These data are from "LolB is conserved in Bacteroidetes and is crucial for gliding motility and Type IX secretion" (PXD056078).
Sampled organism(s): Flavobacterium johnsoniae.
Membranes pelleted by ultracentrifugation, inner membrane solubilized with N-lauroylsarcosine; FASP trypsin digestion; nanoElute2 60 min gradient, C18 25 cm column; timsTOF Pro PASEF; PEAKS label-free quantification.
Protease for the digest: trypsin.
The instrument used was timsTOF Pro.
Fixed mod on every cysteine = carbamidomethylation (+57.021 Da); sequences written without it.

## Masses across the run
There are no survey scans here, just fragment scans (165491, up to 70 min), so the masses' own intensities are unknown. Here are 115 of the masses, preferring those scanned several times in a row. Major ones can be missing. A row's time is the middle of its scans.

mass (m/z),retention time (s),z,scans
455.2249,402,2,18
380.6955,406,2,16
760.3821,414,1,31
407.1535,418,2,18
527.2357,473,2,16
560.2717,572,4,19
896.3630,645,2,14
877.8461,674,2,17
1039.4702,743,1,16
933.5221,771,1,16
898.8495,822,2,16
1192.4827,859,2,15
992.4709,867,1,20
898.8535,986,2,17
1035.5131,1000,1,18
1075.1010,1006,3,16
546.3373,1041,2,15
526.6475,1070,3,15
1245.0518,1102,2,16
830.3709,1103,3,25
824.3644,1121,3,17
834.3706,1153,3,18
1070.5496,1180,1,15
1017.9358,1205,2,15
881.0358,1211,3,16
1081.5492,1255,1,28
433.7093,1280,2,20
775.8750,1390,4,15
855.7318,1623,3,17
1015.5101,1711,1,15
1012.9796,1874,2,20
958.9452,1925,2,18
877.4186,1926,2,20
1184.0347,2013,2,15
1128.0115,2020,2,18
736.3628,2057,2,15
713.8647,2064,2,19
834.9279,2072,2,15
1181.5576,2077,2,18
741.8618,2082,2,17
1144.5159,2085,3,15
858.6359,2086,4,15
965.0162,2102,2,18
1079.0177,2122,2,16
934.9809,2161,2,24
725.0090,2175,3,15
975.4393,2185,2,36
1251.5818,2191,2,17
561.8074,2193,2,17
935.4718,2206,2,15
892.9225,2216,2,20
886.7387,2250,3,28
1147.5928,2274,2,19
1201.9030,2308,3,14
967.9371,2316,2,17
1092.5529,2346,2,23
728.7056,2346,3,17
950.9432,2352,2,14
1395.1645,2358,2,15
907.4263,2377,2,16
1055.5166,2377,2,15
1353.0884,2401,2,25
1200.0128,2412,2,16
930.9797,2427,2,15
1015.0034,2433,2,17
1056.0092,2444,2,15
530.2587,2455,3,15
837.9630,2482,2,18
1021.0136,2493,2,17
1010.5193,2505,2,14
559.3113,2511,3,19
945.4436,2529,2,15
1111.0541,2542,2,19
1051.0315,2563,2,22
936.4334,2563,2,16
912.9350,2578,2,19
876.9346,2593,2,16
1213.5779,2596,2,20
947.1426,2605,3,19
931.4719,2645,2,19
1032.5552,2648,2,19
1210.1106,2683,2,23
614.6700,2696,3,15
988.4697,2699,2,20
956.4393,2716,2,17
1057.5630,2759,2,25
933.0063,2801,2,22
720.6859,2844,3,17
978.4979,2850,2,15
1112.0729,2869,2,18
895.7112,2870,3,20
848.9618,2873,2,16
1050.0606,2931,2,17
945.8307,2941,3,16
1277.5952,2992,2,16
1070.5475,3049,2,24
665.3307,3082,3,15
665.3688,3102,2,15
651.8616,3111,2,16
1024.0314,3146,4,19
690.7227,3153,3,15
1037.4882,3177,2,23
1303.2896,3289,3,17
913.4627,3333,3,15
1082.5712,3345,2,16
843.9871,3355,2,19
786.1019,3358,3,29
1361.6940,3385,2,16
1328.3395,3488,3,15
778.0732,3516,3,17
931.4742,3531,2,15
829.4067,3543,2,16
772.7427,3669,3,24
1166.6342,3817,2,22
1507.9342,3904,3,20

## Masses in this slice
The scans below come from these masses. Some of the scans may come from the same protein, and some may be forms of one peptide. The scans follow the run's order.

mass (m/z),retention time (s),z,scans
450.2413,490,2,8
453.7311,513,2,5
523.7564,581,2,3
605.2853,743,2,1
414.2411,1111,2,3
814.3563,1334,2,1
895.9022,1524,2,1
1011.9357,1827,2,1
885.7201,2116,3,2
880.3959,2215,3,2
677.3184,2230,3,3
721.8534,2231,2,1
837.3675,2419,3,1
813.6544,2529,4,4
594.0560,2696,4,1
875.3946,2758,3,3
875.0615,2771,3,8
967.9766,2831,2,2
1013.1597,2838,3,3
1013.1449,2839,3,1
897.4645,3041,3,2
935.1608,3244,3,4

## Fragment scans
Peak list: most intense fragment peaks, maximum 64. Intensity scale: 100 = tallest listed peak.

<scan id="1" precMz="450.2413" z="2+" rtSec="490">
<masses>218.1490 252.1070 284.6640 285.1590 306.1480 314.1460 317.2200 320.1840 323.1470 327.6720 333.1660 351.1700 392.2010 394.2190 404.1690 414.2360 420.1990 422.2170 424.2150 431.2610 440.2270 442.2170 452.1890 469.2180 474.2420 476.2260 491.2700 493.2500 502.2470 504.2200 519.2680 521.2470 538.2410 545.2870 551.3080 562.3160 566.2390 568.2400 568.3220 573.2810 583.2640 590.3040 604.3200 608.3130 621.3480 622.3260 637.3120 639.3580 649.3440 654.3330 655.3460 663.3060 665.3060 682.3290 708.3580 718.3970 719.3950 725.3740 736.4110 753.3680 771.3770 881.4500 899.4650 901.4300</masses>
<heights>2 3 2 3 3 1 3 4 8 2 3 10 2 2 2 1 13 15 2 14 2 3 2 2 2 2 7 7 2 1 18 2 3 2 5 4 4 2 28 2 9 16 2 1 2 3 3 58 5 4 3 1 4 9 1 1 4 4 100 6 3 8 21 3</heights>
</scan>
What each peak is:
y2	218.1490
HN internal	252.1070
y5^2	284.6640
b3-18	314.1460
y3	317.2200
y6^2	320.1840
AHN internal	323.1470
y4-17	414.2360
PAHN internal	420.1990
AHNV internal	422.2170
y4	431.2610
b4	469.2180
PAHNV internal	519.2680
b5-17	566.2390
y5	568.3220
b5	583.2640
PAHNVA internal	590.3040
y6-17	622.3260
y6	639.3580
a6	654.3330
b6-17	665.3060
b6	682.3290
a7	725.3740
y7	736.4110
b7	753.3680
Likeliest peptide: YPAHNVAK (99%)

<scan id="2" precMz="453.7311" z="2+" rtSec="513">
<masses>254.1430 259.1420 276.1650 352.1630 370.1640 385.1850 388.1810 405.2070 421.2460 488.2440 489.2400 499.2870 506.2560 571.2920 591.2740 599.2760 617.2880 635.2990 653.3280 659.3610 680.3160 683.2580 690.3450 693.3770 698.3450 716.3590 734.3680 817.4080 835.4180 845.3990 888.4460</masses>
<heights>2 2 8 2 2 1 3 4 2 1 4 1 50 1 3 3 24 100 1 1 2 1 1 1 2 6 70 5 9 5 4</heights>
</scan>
What each peak is:
y2-17	259.1420
y2	276.1650
y3-17	388.1810
y3	405.2070
y4-18	488.2440
y4	506.2560
y5-18	617.2880
y5	635.2990
y6-18	716.3590
y6	734.3680
y7-18	817.4080
y7	835.4180
Likeliest peptide: ATVETETR (99%)

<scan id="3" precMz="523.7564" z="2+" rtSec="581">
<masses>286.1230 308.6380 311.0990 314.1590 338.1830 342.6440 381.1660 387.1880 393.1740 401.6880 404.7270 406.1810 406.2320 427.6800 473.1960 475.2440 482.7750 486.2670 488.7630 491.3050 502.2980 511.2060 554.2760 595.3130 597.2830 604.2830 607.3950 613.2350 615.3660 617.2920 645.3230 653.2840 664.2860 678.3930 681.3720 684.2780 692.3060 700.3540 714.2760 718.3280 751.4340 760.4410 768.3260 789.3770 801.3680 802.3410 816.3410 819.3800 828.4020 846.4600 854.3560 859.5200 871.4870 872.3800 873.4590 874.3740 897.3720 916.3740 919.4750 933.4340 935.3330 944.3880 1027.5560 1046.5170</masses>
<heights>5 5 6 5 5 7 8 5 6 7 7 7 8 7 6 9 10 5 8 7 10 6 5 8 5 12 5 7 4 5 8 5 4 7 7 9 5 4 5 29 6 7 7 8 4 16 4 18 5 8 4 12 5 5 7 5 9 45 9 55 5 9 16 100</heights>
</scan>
What each peak is:
y2	338.1830
y3	475.2440
y4	604.2830
b6-17	692.3060
y5	718.3280
y6-18	801.3680
y6-17	802.3410
y6	819.3800
b7	872.3800
y7-17	916.3740
y7	933.4340
Likeliest peptide: INTNEHYR (99%)

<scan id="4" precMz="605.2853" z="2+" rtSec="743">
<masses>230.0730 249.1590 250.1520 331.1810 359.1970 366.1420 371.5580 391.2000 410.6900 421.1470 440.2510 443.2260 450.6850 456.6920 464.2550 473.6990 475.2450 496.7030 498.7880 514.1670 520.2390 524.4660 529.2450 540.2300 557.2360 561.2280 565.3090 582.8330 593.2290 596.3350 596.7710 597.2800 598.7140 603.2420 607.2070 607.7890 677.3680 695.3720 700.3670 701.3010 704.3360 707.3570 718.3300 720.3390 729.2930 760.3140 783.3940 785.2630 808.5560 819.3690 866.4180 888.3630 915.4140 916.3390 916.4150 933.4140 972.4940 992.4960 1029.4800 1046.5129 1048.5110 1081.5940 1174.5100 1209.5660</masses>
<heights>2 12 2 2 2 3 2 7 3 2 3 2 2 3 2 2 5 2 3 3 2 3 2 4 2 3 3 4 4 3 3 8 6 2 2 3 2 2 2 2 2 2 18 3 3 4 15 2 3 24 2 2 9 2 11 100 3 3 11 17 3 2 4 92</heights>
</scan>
Compared with scan 3, this peptide measures about 163.06 Da heavier. The peaks in common include scan 3's y3, y5, y6 and y7.
What each peak is:
a2	249.1590
b3	391.2000
INTN internal	443.2260
y3	475.2450
prec-17^2	596.7710
y5-17	701.3010
y5	718.3300
y6	819.3690
y7-18	915.4140
y7	933.4140
y8-17	1029.4800
y8	1046.5129
prec	1209.5660
Likeliest peptide: YINTNEHYR (99%)

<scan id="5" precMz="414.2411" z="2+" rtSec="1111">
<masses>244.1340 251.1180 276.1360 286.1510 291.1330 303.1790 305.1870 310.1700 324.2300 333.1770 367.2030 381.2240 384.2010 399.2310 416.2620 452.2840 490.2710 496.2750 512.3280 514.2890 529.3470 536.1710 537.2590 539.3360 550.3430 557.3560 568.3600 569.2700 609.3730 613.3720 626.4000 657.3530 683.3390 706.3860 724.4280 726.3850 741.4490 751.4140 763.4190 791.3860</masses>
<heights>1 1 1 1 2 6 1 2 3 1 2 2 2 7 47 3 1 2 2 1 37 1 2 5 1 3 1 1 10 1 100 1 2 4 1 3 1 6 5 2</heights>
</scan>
What each peak is:
y2-17	286.1510
y2	303.1790
y5-17^2	305.1870
PIL internal	324.2300
y3-17	399.2310
y3	416.2620
PILQ internal	452.2840
y4-17	512.3280
y4	529.3470
y5-17	609.3730
y5	626.4000
Likeliest peptide: SNPILQR (99%)

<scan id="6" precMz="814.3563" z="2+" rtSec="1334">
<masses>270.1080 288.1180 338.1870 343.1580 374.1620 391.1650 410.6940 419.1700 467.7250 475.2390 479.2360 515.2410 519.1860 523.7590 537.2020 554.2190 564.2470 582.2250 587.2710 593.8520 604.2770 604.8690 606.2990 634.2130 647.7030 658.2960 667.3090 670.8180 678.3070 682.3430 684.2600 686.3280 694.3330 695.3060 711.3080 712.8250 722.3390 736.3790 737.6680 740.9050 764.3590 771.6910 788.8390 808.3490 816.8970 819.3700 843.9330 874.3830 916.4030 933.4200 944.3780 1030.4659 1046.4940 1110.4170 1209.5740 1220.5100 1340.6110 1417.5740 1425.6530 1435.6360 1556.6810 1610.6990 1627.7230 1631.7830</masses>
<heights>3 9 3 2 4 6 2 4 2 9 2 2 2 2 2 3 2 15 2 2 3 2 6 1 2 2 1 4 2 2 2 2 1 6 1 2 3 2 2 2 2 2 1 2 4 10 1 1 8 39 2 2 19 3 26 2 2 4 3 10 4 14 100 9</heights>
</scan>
Compared with scan 4, the neutral mass is about 418.14 Da heavier. Shared peaks include scan 4's y3, y6, y7 and y8.
What each peak is:
b3-18	270.1080
b3	288.1180
y2	338.1870
y3	475.2390
y8-17^2	515.2410
y8^2	523.7590
b5	582.2250
y4	604.2770
a6	667.3090
y10^2	670.8180
b6	695.3060
y11-17^2	712.8250
y6	819.3700
y7-17	916.4030
y7	933.4200
y8	1046.4940
y9	1209.5740
y10	1340.6110
y12	1556.6810
prec	1627.7230
Likeliest peptide: ADTMYINTNEHYR (99%)

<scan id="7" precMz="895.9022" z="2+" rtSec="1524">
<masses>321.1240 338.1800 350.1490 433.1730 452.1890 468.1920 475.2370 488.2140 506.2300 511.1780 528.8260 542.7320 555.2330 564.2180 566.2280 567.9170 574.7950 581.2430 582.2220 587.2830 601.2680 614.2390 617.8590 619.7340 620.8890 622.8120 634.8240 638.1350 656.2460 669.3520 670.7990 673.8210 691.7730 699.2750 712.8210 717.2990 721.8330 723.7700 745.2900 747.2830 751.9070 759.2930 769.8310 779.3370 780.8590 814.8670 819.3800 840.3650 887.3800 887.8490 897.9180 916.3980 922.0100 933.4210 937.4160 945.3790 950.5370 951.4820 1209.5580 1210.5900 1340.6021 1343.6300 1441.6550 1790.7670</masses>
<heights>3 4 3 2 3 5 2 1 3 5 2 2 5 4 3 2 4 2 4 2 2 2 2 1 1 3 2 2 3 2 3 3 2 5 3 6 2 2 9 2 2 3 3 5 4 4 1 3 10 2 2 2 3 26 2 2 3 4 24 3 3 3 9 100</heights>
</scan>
Compared with scan 6, the neutral mass is about 163.09 Da heavier. Recurring here: scan 6's y2, y3, y6, y7, y9 and y10.
What each peak is:
y2	338.1800
b4-18	433.1730
y3	475.2370
b5-18	564.2180
b5	582.2220
y10^2	670.7990
y11-17^2	712.8210
b6	745.2900
y12-18^2	769.8310
y6	819.3800
b7-18	840.3650
prec-17^2	887.3800
y7-17	916.3980
y7	933.4210
y9	1209.5580
y10	1340.6021
y11	1441.6550
prec	1790.7670
Likeliest peptide: YADTMYINTNEHYR (99%)

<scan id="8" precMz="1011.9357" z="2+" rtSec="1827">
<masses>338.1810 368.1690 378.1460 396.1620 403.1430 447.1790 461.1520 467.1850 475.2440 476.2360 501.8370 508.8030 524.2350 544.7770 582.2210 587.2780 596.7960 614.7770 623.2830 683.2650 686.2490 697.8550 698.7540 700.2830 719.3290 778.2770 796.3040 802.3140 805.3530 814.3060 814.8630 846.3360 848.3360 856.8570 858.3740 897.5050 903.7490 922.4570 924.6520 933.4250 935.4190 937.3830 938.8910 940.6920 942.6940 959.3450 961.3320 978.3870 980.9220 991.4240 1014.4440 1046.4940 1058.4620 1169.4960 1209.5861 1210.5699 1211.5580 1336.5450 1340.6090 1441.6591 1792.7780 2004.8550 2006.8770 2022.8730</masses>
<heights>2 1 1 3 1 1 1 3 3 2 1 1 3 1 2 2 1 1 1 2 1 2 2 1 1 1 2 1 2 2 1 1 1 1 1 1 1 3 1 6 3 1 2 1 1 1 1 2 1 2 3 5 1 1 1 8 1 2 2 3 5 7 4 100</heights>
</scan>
Compared with scan 7, this peptide measures about 232.07 Da heavier. Shared peaks include that scan's y2, y3, y7, y10 and y11. Shifted by that mass: that scan's b5 to 814.3060 (b7 here).
What each peak is:
y2	338.1810
a3	368.1690
b3-18	378.1460
b3	396.1620
y3	475.2440
b5	582.2210
b6	683.2650
b7-18	796.3040
y13-18^2	805.3530
b7	814.3060
y7	933.4250
b8-18	959.3450
y8	1046.4940
y9	1209.5861
y10	1340.6090
y11	1441.6591
prec	2022.8730
Likeliest peptide: MTYADTMYINTNEHYR (99%)

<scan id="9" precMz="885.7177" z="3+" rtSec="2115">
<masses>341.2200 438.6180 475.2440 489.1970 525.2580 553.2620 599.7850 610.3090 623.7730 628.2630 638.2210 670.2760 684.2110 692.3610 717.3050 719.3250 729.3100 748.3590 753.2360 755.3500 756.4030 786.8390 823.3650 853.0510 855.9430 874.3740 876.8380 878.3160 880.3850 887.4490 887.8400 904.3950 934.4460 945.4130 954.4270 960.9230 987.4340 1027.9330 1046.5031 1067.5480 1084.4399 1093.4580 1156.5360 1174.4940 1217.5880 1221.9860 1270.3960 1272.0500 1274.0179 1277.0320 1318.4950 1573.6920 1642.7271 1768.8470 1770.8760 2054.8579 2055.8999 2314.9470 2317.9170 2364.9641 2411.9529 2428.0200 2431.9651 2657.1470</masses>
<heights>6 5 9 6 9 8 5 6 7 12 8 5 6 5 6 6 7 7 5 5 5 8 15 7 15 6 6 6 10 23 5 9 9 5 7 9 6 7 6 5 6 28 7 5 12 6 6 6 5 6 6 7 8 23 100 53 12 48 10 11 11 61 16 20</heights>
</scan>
What each peak is:
b3	341.2200
y3	475.2440
y12^2	786.8390
y15-18^2	945.4130
y15^2	954.4270
y16^2	1027.9330
y8	1046.5031
y17-18^2	1084.4399
y17^2	1093.4580
y16	2054.8579
y18	2314.9470
y19-17	2411.9529
Likeliest peptide: ILNEMM(ox)TYADTM(ox)YINTNEHYR (85%)

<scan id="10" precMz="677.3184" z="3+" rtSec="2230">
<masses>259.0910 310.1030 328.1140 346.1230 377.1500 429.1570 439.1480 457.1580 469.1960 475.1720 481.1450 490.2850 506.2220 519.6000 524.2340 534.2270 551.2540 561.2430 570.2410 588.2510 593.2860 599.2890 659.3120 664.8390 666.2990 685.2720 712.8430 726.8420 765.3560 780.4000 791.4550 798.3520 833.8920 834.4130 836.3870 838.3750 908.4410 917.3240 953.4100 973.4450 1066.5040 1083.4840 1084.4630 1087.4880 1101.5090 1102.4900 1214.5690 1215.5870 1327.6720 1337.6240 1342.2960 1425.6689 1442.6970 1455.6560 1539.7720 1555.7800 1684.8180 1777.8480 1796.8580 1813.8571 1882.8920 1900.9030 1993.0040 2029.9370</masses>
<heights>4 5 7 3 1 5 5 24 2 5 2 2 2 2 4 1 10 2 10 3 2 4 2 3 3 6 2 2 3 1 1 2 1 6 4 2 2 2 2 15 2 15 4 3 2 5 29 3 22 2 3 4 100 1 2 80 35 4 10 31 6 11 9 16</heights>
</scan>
What each peak is:
EE internal	259.0910
b3-18	328.1140
b3	346.1230
b4-18	457.1580
b4	475.1720
y4	490.2850
y9^2	551.2540
b5-18	570.2410
b5	588.2510
y10-17^2	599.2890
b6-18	685.2720
y12-18^2	712.8430
y6	765.3560
b7-18	798.3520
y14-17^2	834.4130
y7	836.3870
y8	973.4450
y9-18	1083.4840
y9-17	1084.4630
y9	1101.5090
y10	1214.5690
y11	1327.6720
y12-17	1425.6689
y12	1442.6970
y13	1555.7800
y14	1684.8180
y15-17	1796.8580
y15	1813.8571
y16-18	1882.8920
y16	1900.9030
prec	2029.9370
Likeliest peptide: ESEEIDLIQHACDITEK (99%)

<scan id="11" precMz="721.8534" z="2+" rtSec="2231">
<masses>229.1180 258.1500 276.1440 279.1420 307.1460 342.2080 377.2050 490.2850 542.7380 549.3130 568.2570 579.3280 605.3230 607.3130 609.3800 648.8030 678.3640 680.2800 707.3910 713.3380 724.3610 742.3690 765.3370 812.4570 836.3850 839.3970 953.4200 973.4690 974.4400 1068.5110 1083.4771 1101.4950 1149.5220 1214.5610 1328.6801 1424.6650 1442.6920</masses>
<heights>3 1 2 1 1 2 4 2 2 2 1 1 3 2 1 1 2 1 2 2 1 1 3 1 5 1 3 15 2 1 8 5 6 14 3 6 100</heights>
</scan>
Compared with scan 10, the neutral mass is about 587.24 Da lighter. The peaks in common include scan 10's y4, y7, y9 and y10.
What each peak is:
b2	229.1180
y2-18	258.1500
b3	342.2080
y3	377.2050
y4	490.2850
y9-17^2	542.7380
a5	579.3280
y5	605.3230
b5	607.3130
b11^2	648.8030
b6	678.3640
prec-17^2	713.3380
y6	765.3370
y7	836.3850
b8	953.4200
y9-18	1083.4771
y9	1101.4950
b10-18	1149.5220
y10	1214.5610
prec	1442.6920
Likeliest peptide: DLIQHACDITEK (99%)

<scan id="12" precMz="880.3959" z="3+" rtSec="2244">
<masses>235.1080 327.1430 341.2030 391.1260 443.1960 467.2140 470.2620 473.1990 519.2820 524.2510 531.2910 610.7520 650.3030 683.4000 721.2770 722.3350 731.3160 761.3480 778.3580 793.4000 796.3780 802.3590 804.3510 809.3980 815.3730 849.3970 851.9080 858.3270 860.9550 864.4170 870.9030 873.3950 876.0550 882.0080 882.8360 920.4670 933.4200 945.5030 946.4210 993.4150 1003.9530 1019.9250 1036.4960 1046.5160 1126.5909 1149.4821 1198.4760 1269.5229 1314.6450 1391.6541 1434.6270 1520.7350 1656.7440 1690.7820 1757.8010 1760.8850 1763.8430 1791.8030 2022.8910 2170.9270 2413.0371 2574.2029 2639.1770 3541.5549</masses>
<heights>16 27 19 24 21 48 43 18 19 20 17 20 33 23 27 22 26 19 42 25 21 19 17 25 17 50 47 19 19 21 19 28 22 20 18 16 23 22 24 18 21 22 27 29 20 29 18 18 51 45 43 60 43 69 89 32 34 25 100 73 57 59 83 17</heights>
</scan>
What each peak is:
y7^2	467.2140
b4	470.2620
b6-17	731.3160
y6-17	802.3590
b7	849.3970
y7	933.4200
y15^2	946.4210
y16^2	1019.9250
y8	1046.5160
y19-17^2	1198.4760
y19	2413.0371
prec	2639.1770
Likeliest peptide: ILNEMM(ox)TYADTMYINTNEHYR (55%) or ILNEM(ox)MTYADTMYINTNEHYR (30%)

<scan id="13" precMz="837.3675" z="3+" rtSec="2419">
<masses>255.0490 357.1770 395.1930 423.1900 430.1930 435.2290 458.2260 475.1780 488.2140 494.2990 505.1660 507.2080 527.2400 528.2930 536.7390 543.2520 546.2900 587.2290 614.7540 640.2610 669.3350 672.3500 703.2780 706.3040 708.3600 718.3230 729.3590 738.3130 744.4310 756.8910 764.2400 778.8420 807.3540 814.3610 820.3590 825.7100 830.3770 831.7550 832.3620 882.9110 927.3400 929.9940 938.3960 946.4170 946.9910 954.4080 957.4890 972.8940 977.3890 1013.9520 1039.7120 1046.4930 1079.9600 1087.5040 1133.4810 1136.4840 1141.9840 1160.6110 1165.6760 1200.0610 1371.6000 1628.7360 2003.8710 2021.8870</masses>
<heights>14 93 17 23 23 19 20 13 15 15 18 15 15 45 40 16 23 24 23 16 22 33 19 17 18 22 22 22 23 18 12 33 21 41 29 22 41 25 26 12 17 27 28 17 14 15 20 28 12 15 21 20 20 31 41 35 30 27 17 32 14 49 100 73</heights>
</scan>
What each peak is:
b3	357.1770
b4	488.2140
b6-17	703.2780
y5	718.3230
y12^2	778.8420
y13^2	814.3610
y15^2	946.4170
b8	954.4080
y8	1046.4930
y18-17^2	1133.4810
y18^2	1141.9840
Likeliest peptide: LNEMMTYADTMYINTNEHYR (90%)

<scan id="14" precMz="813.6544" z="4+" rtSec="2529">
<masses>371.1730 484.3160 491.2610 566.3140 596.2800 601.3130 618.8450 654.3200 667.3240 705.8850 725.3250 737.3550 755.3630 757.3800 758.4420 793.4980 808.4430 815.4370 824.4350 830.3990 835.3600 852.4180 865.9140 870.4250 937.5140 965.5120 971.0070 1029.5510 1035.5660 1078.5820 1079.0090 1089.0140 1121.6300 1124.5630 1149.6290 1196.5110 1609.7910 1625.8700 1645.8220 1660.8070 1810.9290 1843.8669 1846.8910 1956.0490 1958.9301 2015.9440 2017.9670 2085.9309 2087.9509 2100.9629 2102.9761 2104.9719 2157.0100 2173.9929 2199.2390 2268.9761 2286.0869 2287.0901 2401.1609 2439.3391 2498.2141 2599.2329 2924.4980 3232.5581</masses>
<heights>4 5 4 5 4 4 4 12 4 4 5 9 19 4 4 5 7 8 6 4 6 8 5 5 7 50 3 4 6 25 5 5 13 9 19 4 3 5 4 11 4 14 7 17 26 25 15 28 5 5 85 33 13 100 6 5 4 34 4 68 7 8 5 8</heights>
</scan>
What each peak is:
b5	491.2610
b11-18^2	566.3140
b12^2	618.8450
b6	654.3200
b7-18	737.3550
b7	755.3630
a8	824.4350
y13^2	830.3990
b8	852.4180
y14^2	865.9140
a9	937.5140
b9	965.5120
b10	1078.5820
y19-17^2	1079.0090
a11	1121.6300
b11	1149.6290
y16	1958.9301
y17	2015.9440
y18-17	2085.9309
y18	2102.9761
y19-17	2157.0100
y19	2173.9929
y20	2287.0901
Likeliest peptide: SKGFAYTPIIASGNNANVLHYIENNQQCK (90%)

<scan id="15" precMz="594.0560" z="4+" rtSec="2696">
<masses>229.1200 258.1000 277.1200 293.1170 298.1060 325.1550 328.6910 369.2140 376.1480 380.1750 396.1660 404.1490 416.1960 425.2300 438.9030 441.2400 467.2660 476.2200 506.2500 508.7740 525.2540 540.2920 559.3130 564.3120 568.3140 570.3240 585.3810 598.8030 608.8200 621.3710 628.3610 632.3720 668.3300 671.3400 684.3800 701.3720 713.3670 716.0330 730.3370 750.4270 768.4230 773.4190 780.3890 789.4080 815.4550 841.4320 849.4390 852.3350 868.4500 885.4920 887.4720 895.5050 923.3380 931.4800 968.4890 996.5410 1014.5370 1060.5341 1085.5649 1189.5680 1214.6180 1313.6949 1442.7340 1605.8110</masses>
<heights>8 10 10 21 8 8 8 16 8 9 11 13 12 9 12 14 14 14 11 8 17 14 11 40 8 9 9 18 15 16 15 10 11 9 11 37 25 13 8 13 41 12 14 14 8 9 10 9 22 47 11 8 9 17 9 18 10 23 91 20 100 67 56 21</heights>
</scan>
What each peak is:
EV internal	229.1200
EF internal	277.1200
y4	564.3120
y10-18^2	598.8030
b6-18	621.3710
b12-18^2	671.3400
y5	701.3720
y12-17^2	713.3670
y18^3	716.0330
b7-18	750.4270
b7	768.4230
y7	885.4920
b8	931.4800
y8-18	996.5410
y8	1014.5370
b9	1060.5341
y9	1085.5649
y10	1214.6180
y11	1313.6949
y12	1442.7340
y13	1605.8110
Likeliest peptide: VKPNVTEYEVEAELAHEFIR (99%)

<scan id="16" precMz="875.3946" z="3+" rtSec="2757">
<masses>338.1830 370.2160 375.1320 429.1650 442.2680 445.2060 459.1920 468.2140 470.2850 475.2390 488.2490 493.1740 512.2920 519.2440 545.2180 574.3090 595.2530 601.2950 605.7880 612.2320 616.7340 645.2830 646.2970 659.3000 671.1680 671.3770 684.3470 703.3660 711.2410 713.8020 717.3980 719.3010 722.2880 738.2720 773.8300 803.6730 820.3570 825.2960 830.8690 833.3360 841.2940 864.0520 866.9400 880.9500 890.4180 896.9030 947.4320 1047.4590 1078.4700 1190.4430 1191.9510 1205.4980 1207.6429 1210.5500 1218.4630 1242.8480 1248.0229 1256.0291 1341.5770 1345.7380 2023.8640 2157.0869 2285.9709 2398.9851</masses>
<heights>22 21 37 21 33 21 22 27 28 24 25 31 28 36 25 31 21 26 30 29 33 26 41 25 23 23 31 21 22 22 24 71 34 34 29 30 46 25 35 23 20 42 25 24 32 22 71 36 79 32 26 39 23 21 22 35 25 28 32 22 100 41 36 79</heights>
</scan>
What each peak is:
y2	338.1830
NEM internal	375.1320
y7-17^2	459.1920
y3	475.2390
EMMT internal	493.1740
b5	601.2950
y9^2	605.7880
y5	719.3010
y6	820.3570
y9	1210.5500
y20^2	1256.0291
y10	1341.5770
y16	2023.8640
Likeliest peptide: ILNEMMTYADTMYINTN(deam)EHYR (65%)

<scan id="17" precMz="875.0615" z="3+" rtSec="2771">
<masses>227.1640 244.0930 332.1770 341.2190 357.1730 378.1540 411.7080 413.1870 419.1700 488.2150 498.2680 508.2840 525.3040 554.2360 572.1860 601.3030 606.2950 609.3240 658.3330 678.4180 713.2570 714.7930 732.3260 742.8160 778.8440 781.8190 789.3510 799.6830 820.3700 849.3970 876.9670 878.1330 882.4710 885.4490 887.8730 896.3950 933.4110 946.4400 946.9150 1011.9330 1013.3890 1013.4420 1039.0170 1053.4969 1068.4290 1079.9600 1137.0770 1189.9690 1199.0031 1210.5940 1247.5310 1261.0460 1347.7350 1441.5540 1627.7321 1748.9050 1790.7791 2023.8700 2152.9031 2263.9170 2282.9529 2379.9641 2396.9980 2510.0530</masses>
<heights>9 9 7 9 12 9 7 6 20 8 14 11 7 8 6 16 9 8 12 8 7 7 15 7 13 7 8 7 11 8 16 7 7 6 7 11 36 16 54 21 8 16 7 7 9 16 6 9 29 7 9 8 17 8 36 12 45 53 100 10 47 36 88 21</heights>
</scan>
Compared with scan 9, this peptide measures about 31.97 Da lighter. Recurring here: that scan's b3. Moved by the same mass, divided by the ion's charge: that scan's y16^2 to 1011.9330, y18 to 2282.9529.
What each peak is:
b3	341.2190
LNEM internal	488.2150
b5	601.3030
y12^2	778.8440
y7	933.4110
y16^2	1011.9330
y19^2	1199.0031
y13	1627.7321
y14	1790.7791
y18	2282.9529
y19-17	2379.9641
y19	2396.9980
Likeliest peptide: ILNEMMTYADTMYINTNEHYR (90%)

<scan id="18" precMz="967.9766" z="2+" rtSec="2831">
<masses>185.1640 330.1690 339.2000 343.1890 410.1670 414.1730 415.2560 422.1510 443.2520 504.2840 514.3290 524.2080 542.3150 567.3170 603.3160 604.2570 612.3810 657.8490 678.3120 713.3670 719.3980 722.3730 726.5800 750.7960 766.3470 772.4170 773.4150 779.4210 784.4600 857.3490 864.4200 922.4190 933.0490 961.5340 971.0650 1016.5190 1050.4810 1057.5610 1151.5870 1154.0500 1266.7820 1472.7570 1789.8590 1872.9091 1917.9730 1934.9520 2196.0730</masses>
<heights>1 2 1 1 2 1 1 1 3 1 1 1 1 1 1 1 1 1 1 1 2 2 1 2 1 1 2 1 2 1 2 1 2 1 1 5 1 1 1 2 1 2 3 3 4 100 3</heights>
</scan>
What each peak is:
b3	330.1690
b5-18	604.2570
y12-17^2	713.3670
y6	772.4170
b9	1050.4810
prec	1934.9520
Likeliest peptide: VTEYEVEAELAHEFIR (55%)

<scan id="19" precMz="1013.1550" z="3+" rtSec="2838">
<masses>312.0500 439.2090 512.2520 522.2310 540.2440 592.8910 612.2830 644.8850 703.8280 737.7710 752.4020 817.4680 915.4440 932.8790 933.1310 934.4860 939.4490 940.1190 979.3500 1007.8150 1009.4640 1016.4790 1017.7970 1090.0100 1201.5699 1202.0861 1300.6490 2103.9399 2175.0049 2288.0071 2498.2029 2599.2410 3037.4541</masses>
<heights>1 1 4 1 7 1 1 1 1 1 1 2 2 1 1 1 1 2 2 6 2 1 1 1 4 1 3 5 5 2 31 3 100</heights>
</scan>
What each peak is:
a5	512.2520
b5-18	522.2310
b5	540.2440
y18	2103.9399
y19	2175.0049
y22	2498.2029
y23	2599.2410
prec	3037.4541
Likeliest peptide: GFAYTPIIASGNNANVLHYIEN(deam)NQQCK (10%) or GFAYTPIIASGNNANVLHYIENN(deam)QQCK (10%) or GFAYTPIIASGNNAN(deam)VLHYIENNQQCK (10%) or GFAYTPIIASGNN(deam)ANVLHYIENNQQCK (10%)

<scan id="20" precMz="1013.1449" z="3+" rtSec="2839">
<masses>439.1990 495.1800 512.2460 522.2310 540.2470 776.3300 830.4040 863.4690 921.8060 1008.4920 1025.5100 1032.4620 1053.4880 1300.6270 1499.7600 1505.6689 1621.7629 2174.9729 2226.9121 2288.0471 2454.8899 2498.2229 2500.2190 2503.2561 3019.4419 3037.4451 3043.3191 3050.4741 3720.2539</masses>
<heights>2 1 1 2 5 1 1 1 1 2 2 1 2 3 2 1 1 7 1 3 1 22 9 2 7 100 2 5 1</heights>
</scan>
What each peak is:
b4	439.1990
b5-18	522.2310
b5	540.2470
y13^2	830.4040
b8	863.4690
y19	2174.9729
y22	2498.2229
prec	3037.4451
Likeliest peptide: GFAYTPIIASGNN(deam)ANVLHYIENNQQCK (20%) or GFAYTPIIASGN(deam)NANVLHYIENNQQCK (20%)

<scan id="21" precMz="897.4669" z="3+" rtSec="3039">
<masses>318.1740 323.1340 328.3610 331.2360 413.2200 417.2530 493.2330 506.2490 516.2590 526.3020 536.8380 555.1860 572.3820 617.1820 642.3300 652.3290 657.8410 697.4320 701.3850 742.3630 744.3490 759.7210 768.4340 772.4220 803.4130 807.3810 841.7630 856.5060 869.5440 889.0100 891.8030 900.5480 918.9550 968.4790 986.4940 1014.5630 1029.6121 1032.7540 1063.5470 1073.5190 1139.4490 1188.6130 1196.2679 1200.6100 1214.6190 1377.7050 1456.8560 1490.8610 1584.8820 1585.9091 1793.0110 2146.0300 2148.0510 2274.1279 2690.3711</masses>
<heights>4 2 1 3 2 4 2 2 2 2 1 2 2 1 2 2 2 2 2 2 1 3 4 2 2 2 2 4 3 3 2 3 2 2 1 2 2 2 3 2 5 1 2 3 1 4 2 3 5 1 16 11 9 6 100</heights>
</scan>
Compared with scan 15, this peptide measures about 317.18 Da heavier. The peaks in common include scan 15's y5 and y10. Moved by the same mass: that scan's b9 to 1377.7050 (b12 here).
What each peak is:
b4	417.2530
y5	701.3850
y6	772.4220
b14^2	803.4130
prec-17^3	891.8030
b18-18^2	986.4940
y18^2	1073.5190
y10	1214.6190
b12	1377.7050
y18	2146.0300
y19	2274.1279
prec	2690.3711
Likeliest peptide: LGFVKPNVTEYEVEAELAHEFIR (90%)

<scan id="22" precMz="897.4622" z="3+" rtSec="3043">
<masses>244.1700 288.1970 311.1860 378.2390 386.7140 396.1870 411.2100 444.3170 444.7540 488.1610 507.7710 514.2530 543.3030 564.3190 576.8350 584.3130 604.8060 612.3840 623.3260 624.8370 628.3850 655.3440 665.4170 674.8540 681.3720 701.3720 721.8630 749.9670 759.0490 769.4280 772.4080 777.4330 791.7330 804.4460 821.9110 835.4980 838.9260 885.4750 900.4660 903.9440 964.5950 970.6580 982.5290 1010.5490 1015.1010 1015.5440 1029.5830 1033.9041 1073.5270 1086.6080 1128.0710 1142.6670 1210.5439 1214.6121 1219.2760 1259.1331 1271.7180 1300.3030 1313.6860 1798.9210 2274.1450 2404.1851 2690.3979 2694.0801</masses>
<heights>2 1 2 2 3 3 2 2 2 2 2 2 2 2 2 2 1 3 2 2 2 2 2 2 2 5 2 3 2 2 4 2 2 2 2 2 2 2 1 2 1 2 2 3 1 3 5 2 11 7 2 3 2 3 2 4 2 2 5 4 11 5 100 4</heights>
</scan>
The same precursor as scan 21 and at about the same time. The peaks in common include scan 21's y5, y6, y10, y18^2 and y19.
What each peak is:
y6^2	386.7140
y8^2	507.7710
b10^2	543.3030
y4	564.3190
b11^2	624.8370
y5	701.3720
y12^2	721.8630
y6	772.4080
b15^2	838.9260
y18^2	1073.5270
y10	1214.6121
y11	1313.6860
y19	2274.1450
prec	2690.3979
Likeliest peptide: LGFVKPNVTEYEVEAELAHEFIR (90%)

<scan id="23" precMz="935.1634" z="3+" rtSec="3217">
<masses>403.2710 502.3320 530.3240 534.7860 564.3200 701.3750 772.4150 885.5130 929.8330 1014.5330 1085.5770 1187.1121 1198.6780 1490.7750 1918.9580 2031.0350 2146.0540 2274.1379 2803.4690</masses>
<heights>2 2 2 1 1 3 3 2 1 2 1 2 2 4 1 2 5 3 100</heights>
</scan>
Compared with scan 21, this peptide measures about 113.09 Da heavier. The peaks in common include that scan's y5, y6, y18 and y19. Moved by the same mass: scan 21's b12 to 1490.7750 (b13 here).
What each peak is:
b5	530.3240
y9-17^2	534.7860
y4	564.3200
y5	701.3750
y6	772.4150
y8	1014.5330
y9	1085.5770
y20^2	1187.1121
b11	1198.6780
b13	1490.7750
b17	1918.9580
y18	2146.0540
y19	2274.1379
prec	2803.4690
Likeliest peptide: LLGFVKPNVTEYEVEAELAHEFIR (90%)

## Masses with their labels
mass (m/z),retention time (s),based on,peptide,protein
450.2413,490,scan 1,YPAHNVAK,Xaa-Pro aminopeptidase (A0A1M5S5B0)
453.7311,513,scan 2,ATVETETR,Xaa-Pro aminopeptidase (A0A1M5S5B0)
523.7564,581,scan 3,INTNEHYR,Xaa-Pro aminopeptidase (A0A1M5S5B0)
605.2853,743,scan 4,YINTNEHYR,Xaa-Pro aminopeptidase (A0A1M5S5B0)
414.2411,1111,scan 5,SNPILQR,Xaa-Pro aminopeptidase (A0A1M5S5B0)
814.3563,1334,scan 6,ADTMYINTNEHYR,Xaa-Pro aminopeptidase (A0A1M5S5B0)
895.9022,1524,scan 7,YADTMYINTNEHYR,Xaa-Pro aminopeptidase (A0A1M5S5B0)
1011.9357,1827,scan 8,MTYADTMYINTNEHYR,Xaa-Pro aminopeptidase (A0A1M5S5B0)
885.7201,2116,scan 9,ILNEMM(ox)TYADTM(ox)YINTNEHYR,Xaa-Pro aminopeptidase (A0A1M5S5B0)
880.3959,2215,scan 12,ILNEMM(ox)TYADTMYINTNEHYR (site uncertain),Xaa-Pro aminopeptidase (A0A1M5S5B0)
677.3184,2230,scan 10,ESEEIDLIQHACDITEK,Xaa-Pro aminopeptidase (A0A1M5S5B0)
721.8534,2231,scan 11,DLIQHACDITEK,Xaa-Pro aminopeptidase (A0A1M5S5B0)
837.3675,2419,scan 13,LNEMMTYADTMYINTNEHYR,Xaa-Pro aminopeptidase (A0A1M5S5B0)
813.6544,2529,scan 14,SKGFAYTPIIASGNNANVLHYIENNQQCK,Xaa-Pro aminopeptidase (A0A1M5S5B0)
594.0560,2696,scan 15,VKPNVTEYEVEAELAHEFIR,Xaa-Pro aminopeptidase (A0A1M5S5B0)
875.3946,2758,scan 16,ILNEMMTYADTMYINTN(deam)EHYR (uncertain),"Xaa-Pro aminopeptidase (A0A1M5S5B0), if the peptide is right"
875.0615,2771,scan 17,ILNEMMTYADTMYINTNEHYR,Xaa-Pro aminopeptidase (A0A1M5S5B0)
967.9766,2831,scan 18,VTEYEVEAELAHEFIR (uncertain),"Xaa-Pro aminopeptidase (A0A1M5S5B0), if the peptide is right"
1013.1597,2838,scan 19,GFAYTPIIASGNNANVLHYIEN(deam)NQQCK (only a guess),"Xaa-Pro aminopeptidase (A0A1M5S5B0), if the peptide is right"
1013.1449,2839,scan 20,GFAYTPIIASGNN(deam)ANVLHYIENNQQCK (only a guess),"Xaa-Pro aminopeptidase (A0A1M5S5B0), if the peptide is right"
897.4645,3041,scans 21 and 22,LGFVKPNVTEYEVEAELAHEFIR,Xaa-Pro aminopeptidase (A0A1M5S5B0)
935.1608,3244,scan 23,LLGFVKPNVTEYEVEAELAHEFIR,Xaa-Pro aminopeptidase (A0A1M5S5B0)

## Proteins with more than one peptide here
- Scans 1, 2, 3, 4, 5, 6, 7, 8, 9, 10, 11, 12, 13, 14, 15, 17, 21, 22 and 23: 16 peptides of Xaa-Pro aminopeptidase (SAMN05444388_109128, A0A1M5S5B0). These scans cover residues 120-148, 160-174, 180-196, 201-224 and 227-255 of its 430 residues. Scans 16, 18, 19 and 20 may belong here too.